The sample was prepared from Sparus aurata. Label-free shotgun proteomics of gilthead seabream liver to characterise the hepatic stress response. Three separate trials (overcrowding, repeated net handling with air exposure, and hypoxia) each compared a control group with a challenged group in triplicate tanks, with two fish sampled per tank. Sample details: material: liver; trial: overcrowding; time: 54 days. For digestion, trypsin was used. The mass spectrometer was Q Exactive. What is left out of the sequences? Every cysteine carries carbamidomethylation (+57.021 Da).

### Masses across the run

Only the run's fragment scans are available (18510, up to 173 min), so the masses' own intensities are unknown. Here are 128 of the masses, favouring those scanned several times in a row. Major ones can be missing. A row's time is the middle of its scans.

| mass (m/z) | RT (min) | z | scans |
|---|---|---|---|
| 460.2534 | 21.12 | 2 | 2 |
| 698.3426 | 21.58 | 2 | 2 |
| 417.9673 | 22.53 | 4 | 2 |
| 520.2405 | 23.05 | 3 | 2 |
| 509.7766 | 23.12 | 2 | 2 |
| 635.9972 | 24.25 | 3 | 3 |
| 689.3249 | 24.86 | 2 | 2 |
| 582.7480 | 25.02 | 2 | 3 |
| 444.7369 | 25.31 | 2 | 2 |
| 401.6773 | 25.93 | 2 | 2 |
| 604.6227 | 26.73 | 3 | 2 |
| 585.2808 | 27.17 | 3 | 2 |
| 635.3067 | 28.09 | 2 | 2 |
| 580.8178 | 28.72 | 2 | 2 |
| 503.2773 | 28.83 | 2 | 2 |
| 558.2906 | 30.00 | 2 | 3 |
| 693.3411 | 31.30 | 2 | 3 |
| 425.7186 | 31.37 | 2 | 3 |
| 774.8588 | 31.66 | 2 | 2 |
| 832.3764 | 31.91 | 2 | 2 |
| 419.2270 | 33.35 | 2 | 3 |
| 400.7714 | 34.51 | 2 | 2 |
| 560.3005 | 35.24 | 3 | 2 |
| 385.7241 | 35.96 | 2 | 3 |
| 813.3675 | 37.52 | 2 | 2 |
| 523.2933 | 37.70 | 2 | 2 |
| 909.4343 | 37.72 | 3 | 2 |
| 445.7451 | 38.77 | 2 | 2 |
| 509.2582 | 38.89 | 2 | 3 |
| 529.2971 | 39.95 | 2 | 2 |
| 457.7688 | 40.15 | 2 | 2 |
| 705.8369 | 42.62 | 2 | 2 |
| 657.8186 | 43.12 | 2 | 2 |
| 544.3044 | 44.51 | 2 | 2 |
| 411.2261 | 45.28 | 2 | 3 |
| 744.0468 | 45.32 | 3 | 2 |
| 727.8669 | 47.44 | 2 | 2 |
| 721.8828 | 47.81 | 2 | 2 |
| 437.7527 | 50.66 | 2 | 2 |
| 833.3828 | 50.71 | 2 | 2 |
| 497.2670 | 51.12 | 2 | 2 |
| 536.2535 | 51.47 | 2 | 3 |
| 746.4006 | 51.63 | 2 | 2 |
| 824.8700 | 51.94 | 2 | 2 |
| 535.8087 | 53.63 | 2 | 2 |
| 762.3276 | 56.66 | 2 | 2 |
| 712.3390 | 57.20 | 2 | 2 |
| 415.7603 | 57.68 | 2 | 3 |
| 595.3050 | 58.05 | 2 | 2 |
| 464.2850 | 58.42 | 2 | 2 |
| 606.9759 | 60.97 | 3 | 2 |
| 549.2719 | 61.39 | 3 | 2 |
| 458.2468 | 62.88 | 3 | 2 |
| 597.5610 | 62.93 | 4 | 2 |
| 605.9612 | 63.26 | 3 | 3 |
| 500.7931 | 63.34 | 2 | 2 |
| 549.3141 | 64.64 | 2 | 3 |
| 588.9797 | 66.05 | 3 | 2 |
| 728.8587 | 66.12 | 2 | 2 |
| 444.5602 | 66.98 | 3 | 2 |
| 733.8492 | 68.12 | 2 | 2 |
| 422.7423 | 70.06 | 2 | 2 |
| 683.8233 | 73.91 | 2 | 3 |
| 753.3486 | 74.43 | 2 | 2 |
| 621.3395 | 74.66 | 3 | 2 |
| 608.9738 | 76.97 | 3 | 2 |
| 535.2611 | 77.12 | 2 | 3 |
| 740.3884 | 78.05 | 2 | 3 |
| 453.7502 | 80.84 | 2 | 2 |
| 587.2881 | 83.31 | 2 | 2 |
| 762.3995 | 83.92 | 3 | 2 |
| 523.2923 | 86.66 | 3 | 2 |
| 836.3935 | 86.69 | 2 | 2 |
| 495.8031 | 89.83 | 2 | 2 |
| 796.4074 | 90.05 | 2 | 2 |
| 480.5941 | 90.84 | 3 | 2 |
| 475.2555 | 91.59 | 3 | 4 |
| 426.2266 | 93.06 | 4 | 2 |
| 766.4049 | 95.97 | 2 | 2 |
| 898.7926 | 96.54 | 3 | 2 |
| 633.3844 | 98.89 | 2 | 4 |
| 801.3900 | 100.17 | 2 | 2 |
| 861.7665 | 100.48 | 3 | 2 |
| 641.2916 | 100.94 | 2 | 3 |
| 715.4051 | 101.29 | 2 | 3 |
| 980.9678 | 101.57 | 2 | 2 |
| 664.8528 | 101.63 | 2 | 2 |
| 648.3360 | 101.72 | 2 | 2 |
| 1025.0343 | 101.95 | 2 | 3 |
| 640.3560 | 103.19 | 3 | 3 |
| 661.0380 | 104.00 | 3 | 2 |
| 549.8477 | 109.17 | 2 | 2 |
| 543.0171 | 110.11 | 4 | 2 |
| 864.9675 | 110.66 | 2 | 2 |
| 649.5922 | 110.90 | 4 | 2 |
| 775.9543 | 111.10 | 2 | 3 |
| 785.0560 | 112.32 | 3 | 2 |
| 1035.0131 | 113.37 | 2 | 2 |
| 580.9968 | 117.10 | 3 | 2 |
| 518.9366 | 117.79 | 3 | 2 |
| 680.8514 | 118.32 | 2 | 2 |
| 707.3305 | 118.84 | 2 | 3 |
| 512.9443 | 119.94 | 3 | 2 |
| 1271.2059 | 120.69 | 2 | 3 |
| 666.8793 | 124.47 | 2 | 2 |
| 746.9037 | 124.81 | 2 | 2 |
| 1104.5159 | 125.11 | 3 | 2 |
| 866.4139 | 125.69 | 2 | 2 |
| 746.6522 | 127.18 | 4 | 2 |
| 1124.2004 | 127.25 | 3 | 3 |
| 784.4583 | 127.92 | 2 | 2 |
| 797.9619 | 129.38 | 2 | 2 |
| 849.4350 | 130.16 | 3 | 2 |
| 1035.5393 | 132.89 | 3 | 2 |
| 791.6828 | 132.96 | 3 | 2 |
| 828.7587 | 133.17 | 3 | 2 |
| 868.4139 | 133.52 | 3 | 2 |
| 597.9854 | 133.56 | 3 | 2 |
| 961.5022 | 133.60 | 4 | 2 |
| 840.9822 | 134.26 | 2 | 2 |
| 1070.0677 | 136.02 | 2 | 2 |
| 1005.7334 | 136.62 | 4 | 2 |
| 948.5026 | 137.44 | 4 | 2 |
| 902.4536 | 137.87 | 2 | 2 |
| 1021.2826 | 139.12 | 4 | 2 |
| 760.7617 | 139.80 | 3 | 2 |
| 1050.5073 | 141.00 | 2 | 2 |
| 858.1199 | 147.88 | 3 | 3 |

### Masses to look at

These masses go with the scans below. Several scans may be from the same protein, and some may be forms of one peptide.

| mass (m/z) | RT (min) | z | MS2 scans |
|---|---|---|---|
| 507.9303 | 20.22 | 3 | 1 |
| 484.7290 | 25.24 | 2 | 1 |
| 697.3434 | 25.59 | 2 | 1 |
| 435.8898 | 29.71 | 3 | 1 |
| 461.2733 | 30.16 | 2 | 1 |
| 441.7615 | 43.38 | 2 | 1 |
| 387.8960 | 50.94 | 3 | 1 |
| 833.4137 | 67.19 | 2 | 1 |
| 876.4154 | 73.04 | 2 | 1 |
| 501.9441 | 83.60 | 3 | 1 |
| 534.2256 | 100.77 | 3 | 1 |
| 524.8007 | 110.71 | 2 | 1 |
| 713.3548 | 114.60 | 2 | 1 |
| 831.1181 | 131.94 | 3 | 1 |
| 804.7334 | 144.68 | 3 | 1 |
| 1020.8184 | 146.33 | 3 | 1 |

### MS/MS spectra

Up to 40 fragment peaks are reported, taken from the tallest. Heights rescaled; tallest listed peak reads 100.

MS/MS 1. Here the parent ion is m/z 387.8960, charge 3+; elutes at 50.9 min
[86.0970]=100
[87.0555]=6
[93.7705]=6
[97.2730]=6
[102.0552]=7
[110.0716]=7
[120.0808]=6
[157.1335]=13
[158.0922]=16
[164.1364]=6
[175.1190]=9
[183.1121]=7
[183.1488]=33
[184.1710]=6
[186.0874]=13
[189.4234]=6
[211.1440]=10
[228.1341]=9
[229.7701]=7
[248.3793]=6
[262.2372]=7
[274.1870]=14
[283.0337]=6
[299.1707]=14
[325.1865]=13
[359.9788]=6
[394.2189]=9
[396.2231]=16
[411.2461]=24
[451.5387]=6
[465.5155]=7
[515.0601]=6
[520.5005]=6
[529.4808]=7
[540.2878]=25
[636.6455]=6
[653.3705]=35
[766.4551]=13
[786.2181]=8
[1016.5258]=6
Assigned peaks:
  86.0970 imm L/I
  87.0555 imm N
  102.0552 imm E
  110.0716 imm H
  158.0922 y1-NH3
  175.1190 y1
  183.1488 a2
  186.0874 internal NA
  211.1440 b2
  228.1341 internal IN
  274.1870 y2
  299.1707 internal INA
  325.1865 b3
  394.2189 y3-NH3
  396.2231 b4
  411.2461 y3
  540.2878 y4
  653.3705 y5
  766.4551 y6
Likeliest peptide: PINAIIEHVR (prob. 99%)

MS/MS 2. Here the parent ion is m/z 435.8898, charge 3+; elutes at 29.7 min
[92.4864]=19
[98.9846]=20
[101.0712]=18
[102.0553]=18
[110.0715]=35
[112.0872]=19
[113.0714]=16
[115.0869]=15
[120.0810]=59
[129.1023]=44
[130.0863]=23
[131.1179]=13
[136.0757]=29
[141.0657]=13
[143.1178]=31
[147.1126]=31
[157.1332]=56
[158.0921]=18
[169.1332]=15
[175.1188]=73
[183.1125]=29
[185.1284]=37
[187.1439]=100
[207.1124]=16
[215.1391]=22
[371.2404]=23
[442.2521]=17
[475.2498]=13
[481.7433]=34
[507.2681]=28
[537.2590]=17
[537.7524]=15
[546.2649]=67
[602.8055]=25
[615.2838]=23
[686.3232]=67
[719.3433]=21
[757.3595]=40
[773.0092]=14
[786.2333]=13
Assigned peaks:
  102.0553 imm E
  112.0872 imm R-NH3
  120.0810 imm F
  158.0921 y1-NH3
  175.1188 y1
  187.1439 a2
  215.1391 b2
  481.7433 y8^2
  507.2681 y4
  537.2590 y9-H2O^2
  537.7524 y9-NH3^2
  546.2649 y9^2
  602.8055 y10^2
  719.3433 y6
Likeliest peptide: TLESRPDFNAR (prob. 99%)

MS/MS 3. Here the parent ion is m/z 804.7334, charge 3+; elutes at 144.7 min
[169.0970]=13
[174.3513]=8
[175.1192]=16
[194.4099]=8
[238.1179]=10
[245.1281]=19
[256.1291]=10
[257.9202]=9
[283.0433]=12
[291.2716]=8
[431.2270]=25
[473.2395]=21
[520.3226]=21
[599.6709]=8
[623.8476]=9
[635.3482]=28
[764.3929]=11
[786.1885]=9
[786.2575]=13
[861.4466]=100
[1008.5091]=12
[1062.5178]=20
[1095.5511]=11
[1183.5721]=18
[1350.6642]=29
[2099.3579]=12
Assigned peaks:
  169.0970 internal PA
  175.1192 y1
  238.1179 internal PAS-H2O
  245.1281 b2
  256.1291 internal PAS
  431.2270 y7^2
  473.2395 b4
  520.3226 y4
  635.3482 y5
  764.3929 y6
  861.4466 y7
  1008.5091 y8
  1062.5178 b9
  1095.5511 y9
  1350.6642 y12
Likeliest peptide: PFIDFQSNLPASSFPEDFVVR (prob. 99%)

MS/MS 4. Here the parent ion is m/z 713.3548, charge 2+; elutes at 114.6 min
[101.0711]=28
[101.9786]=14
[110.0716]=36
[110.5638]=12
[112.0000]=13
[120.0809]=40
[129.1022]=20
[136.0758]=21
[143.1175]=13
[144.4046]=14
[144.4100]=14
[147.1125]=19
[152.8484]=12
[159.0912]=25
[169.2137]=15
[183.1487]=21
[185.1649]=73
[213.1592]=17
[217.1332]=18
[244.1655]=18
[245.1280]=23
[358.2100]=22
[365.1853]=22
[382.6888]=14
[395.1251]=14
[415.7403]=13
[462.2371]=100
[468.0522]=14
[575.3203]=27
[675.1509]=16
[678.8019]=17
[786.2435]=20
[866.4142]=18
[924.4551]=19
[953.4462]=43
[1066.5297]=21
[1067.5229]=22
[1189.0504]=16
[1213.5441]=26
Assigned peaks:
  129.1022 y1-H2O
  136.0758 imm Y
  147.1125 y1
  159.0912 imm W
  185.1649 a2
  213.1592 b2
  365.1853 y3
  462.2371 y4
  575.3203 y5
  924.4551 y7
  1213.5441 y10
Likeliest peptide: VLDSSWYLPSMK (prob. 99%)

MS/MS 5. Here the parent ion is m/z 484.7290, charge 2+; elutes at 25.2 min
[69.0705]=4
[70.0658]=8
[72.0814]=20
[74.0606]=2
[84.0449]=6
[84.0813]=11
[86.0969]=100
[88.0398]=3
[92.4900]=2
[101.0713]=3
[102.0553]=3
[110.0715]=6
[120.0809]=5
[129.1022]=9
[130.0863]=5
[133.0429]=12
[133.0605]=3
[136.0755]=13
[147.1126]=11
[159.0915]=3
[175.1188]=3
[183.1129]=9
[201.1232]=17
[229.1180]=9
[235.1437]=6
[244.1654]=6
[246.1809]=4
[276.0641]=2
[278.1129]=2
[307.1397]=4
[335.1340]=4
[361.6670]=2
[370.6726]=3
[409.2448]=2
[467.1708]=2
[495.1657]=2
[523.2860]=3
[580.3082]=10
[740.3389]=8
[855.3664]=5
Assigned peaks:
  72.0814 imm V
  84.0813 imm K-NH3
  86.0969 imm L/I
  88.0398 imm D
  129.1022 y1-H2O
  130.0863 y1-NH3
  133.0429 imm C(cam)
  136.0755 imm Y
  147.1126 y1
  201.1232 a2
  229.1180 b2
  246.1809 y2
  276.0641 internal DC
  278.1129 internal GGY
  335.1340 internal GGGY
  370.6726 y7^2
  409.2448 y3
  523.2860 y5
  580.3082 y6
  740.3389 y7
  855.3664 y8
Likeliest peptide: IDCGGGYVK (prob. 99%)

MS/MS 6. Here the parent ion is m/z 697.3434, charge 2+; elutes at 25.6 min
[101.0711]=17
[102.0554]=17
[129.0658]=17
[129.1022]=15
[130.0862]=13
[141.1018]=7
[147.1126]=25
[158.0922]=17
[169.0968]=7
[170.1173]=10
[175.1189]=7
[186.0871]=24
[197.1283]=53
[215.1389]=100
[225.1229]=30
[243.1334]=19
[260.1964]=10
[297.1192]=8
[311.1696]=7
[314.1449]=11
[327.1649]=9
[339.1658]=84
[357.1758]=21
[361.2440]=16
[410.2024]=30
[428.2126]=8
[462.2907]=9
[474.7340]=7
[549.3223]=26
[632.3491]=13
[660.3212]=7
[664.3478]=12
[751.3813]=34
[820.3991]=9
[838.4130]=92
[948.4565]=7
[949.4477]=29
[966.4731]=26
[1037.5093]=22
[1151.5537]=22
Assigned peaks:
  101.0711 imm Q
  102.0554 a1
  129.1022 y1-H2O
  130.0862 y1-NH3
  147.1126 y1
  158.0922 internal NA-CO
  186.0871 internal NA
  215.1389 a2
  225.1229 b2-H2O
  243.1334 b2
  260.1964 y2
  314.1449 internal NAQ
  339.1658 b3-H2O
  357.1758 b3
  361.2440 y3
  410.2024 b4-H2O
  428.2126 b4
  462.2907 y4
  474.7340 y9-H2O^2
  549.3223 y5
  664.3478 y6
  751.3813 y7
  820.3991 y8-H2O
  838.4130 y8
  948.4565 y9-H2O
  949.4477 y9-NH3
  966.4731 y9
  1037.5093 y10
  1151.5537 y11
Likeliest peptide: EINAQSSDSTTLK (prob. 99%)

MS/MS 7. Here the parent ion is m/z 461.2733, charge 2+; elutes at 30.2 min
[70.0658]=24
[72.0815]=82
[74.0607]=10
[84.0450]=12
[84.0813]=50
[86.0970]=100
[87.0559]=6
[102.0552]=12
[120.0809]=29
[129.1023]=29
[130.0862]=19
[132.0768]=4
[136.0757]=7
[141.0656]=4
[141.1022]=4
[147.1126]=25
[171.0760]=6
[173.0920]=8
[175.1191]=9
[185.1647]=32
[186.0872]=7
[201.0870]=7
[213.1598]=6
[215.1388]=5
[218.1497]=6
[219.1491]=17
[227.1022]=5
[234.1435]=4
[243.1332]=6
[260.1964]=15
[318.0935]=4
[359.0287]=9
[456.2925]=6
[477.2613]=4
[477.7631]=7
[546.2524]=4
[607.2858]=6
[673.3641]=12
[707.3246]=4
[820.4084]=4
Assigned peaks: no ion series assigned
Likeliest peptide: unidentified

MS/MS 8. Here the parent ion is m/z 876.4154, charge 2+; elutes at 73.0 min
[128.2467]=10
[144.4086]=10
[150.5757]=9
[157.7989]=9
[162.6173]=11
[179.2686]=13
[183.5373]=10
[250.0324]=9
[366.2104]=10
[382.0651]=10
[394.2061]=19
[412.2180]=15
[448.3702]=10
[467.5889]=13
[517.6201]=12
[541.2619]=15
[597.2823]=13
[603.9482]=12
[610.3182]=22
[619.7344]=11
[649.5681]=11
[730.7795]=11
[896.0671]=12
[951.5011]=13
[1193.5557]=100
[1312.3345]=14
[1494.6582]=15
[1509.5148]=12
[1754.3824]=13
Assigned peaks:
  412.2180 b5-H2O
  541.2619 b6-H2O
  597.2823 y12^2
  610.3182 y6
  1193.5557 y12
  1494.6582 y15
Likeliest peptide: GTVTAEPGGGWEGSATFK (prob. 60%); another sequence or form (prob. 40%)

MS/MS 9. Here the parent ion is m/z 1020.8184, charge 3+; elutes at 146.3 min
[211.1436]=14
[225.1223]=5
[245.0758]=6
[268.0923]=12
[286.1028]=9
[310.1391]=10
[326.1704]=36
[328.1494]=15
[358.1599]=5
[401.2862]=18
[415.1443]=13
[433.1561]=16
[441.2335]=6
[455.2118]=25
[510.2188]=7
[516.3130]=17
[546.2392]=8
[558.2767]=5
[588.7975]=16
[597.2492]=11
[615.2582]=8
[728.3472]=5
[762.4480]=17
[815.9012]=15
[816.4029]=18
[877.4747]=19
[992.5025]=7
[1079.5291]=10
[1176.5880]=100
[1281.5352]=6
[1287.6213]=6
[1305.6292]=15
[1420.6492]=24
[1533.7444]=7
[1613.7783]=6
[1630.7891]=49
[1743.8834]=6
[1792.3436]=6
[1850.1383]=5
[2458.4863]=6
Assigned peaks:
  211.1436 internal IP
  245.0758 internal DE
  286.1028 b3-H2O
  310.1391 internal EPT-H2O
  326.1704 internal PLD
  328.1494 internal EPT
  358.1599 internal LDE
  401.2862 y3
  415.1443 b4-H2O
  433.1561 b4
  441.2335 internal PTEI
  455.2118 internal LDEP
  516.3130 y4
  546.2392 b5
  588.7975 y10^2
  615.2582 b6-H2O
  728.3472 b7-H2O
  762.4480 y6
  815.9012 y14^2
  816.4029 y14^2 13C
  877.4747 y7
  992.5025 y8
  1079.5291 y9
  1176.5880 y10
  1287.6213 y11-H2O
  1305.6292 y11
  1420.6492 y12
  1533.7444 y13
  1613.7783 y14-NH3
  1630.7891 y14
  1743.8834 y15
Likeliest peptide: DSTEISLDEPTEIPLDEPSDDFVDIIR (prob. 99%)

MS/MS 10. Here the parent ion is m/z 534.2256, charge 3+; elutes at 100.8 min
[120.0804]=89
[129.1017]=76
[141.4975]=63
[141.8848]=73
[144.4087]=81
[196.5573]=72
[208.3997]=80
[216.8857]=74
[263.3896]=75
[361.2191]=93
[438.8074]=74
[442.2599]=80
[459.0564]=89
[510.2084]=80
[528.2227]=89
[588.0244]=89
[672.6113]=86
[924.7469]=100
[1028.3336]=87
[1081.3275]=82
Assigned peaks:
  510.2084 b5-H2O
  528.2227 b5
Likeliest peptide: [-17.0265]-QMDGLMYVCMDVR (prob. 60%); another sequence or form (prob. 40%)

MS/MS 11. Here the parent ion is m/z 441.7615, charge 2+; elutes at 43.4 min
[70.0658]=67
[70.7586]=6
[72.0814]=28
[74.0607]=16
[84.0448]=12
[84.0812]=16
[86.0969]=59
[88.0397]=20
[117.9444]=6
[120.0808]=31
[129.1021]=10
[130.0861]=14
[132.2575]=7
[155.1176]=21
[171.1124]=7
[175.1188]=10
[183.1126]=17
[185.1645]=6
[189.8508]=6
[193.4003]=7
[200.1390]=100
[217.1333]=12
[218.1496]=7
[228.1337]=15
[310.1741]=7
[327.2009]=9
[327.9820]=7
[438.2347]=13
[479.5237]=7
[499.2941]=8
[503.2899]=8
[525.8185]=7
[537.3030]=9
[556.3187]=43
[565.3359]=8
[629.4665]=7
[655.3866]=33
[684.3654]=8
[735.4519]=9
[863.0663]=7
Assigned peaks:
  70.0658 imm P
  72.0814 imm V
  86.0969 imm L/I
  175.1188 y1
  200.1390 a2
  228.1337 b2
  310.1741 b3-NH3
  327.2009 b3
  499.2941 y4
  556.3187 y5
  655.3866 y6
Likeliest peptide: NLVGPNLR (prob. 98%)

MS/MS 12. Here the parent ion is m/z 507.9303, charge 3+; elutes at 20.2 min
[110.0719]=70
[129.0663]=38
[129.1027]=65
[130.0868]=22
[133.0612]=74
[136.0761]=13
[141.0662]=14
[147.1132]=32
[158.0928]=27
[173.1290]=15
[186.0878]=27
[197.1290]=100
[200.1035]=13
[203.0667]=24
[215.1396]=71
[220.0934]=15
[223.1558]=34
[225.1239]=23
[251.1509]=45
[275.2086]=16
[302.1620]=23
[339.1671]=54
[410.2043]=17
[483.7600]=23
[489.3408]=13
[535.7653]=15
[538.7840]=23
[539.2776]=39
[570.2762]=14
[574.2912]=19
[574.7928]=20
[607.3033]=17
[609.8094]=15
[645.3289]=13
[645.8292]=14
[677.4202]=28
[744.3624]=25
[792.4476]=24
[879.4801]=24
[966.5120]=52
Compared with scan 6, this peptide measures about 128.10 Da heavier. Recurring here: that scan's y1. Moved by the same mass: scan 6's y3 to 489.3408 (y4 here), y5 to 677.4202 (y6 here), y6 to 792.4476 (y7 here), y7 to 879.4801 (y8 here), y8 to 966.5120 (y9 here).
Assigned peaks:
  129.1027 y1-H2O
  130.0868 y1-NH3
  147.1132 y1
  158.0928 internal NA-CO
  186.0878 internal NA
  200.1035 internal AQ
  203.0667 internal SD
  215.1396 a2
  225.1239 b2-H2O
  275.2086 y2
  339.1671 b3-H2O
  410.2043 b4-H2O
  483.7600 y9^2
  489.3408 y4
  538.7840 y10-H2O^2
  539.2776 y10-NH3^2
  574.7928 y11-NH3^2
  677.4202 y6
  792.4476 y7
  879.4801 y8
  966.5120 y9
Likeliest peptide: EINAQSSDSTTLKK (prob. 99%)

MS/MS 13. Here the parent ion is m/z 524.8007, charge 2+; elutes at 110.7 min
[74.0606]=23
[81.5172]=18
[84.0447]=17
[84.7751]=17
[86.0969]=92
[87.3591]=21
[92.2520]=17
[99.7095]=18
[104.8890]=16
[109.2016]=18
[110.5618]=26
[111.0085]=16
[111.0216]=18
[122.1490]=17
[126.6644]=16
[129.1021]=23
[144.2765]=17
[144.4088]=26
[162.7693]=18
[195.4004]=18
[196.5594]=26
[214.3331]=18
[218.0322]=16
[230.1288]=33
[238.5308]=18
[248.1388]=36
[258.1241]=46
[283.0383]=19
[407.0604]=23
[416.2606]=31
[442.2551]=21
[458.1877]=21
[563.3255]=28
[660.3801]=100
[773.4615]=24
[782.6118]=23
Assigned peaks:
  84.0447 imm Q-NH3
  86.0969 imm L/I
  248.1388 a2
  258.1241 b2-H2O
  416.2606 y3
  563.3255 y4
  660.3801 y5
  773.4615 y6
Likeliest peptide: QFLPFLQR (prob. 98%)

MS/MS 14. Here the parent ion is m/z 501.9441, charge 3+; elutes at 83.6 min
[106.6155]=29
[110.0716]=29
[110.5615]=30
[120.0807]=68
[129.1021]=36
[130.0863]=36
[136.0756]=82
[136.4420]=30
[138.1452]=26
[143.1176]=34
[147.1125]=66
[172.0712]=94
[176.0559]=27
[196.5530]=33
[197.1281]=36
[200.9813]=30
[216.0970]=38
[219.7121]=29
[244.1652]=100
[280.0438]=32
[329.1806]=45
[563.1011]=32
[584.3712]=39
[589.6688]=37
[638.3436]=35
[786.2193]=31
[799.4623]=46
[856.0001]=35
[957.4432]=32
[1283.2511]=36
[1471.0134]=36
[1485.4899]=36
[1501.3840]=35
Assigned peaks:
  129.1021 y1-H2O
  130.0863 y1-NH3
  136.0756 imm Y
  147.1125 y1
  172.0712 b2
  244.1652 y2
  329.1806 internal ISQ
  584.3712 y5
  799.4623 y7
Likeliest peptide: GNVYTGISQIQVPK (prob. 90%)

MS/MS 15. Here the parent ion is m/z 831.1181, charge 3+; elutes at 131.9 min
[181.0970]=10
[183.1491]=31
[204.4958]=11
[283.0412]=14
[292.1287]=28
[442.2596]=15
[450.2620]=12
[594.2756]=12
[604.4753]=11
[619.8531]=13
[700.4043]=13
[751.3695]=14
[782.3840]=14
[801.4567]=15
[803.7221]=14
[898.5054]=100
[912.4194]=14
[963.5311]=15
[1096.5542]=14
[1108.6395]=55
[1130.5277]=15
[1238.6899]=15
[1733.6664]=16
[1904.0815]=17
Assigned peaks:
  292.1287 internal QY
  700.4043 y6
  751.3695 b6
  801.4567 y7
  898.5054 y8
  963.5311 b8
  1108.6395 y10
Likeliest peptide: LAQQYFLVYQEPIPTGQLVQR (prob. 90%)

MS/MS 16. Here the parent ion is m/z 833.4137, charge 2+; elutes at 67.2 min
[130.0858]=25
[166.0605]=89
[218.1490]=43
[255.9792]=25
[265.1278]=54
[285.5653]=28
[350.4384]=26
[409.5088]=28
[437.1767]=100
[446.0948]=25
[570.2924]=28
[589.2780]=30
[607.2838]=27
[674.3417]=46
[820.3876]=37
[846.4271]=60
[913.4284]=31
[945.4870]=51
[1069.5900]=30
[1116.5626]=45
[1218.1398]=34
Assigned peaks:
  130.0858 y1-NH3
  166.0605 b1
  218.1490 y2
  265.1278 b2
  437.1767 b4
  589.2780 b6-H2O
  607.2838 b6
  674.3417 y7
  820.3876 b8
  846.4271 y9
  945.4870 y10
  1116.5626 y12
Likeliest peptide: [+27.9949]-HVGDLGNVTAGADNVAK (prob. 90%)

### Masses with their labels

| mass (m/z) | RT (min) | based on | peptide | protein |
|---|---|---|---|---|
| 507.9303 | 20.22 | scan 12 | EINAQSSDSTTLKK | serping1 |
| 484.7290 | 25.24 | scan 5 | IDCGGGYVK | calr3b |
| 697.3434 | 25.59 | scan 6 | EINAQSSDSTTLK | serping1 |
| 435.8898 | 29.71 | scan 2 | TLESRPDFNAR | PLXNB2 |
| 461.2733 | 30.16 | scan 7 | not assigned | - |
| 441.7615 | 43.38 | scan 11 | NLVGPNLR | Sulfurtransferase (A0A671WIK7) |
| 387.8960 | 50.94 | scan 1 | PINAIIEHVR | SND1 |
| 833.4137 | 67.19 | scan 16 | [+27.9949]-HVGDLGNVTAGADNVAK | Cu-Zn-SOD |
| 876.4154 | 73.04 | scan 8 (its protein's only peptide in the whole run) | GTVTAEPGGGWEGSATFK (uncertain) | WBP2, if the peptide is right (rests on one peptide) |
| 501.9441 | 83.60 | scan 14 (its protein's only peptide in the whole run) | GNVYTGISQIQVPK | Ig-like domain-containing protein (A0A671USN8) (rests on one peptide) |
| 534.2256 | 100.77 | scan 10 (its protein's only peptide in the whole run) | [-17.0265]-QMDGLMYVCMDVR (uncertain) | CDH22, if the peptide is right (rests on one peptide) |
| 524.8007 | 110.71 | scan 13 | QFLPFLQR | SND1 |
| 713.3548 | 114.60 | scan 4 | VLDSSWYLPSMK | Sulfurtransferase (A0A671WIK7) |
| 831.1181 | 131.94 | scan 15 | LAQQYFLVYQEPIPTGQLVQR | PSMA2 |
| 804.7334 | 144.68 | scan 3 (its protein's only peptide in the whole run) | PFIDFQSNLPASSFPEDFVVR | ddt (rests on one peptide) |
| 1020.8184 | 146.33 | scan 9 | DSTEISLDEPTEIPLDEPSDDFVDIIR | SNX1 |

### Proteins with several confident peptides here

- Scans 1 and 13: 2 peptides of Staphylococcal nuclease domain-containing protein (SND1, A0A671Z3A8). These scans cover residues 194-203 and 517-524 of its 911 residues.
- Scans 4 and 11: 2 peptides of Sulfurtransferase (LOC115576048, A0A671WIK7). These scans cover residues 25-44 of its 299 residues.
- Scans 6 and 12: 2 peptides of Serpin peptidase inhibitor, clade G (C1 inhibitor), member 1 (serping1, A0A671X2S7). These scans cover residues 55-68 of its 598 residues.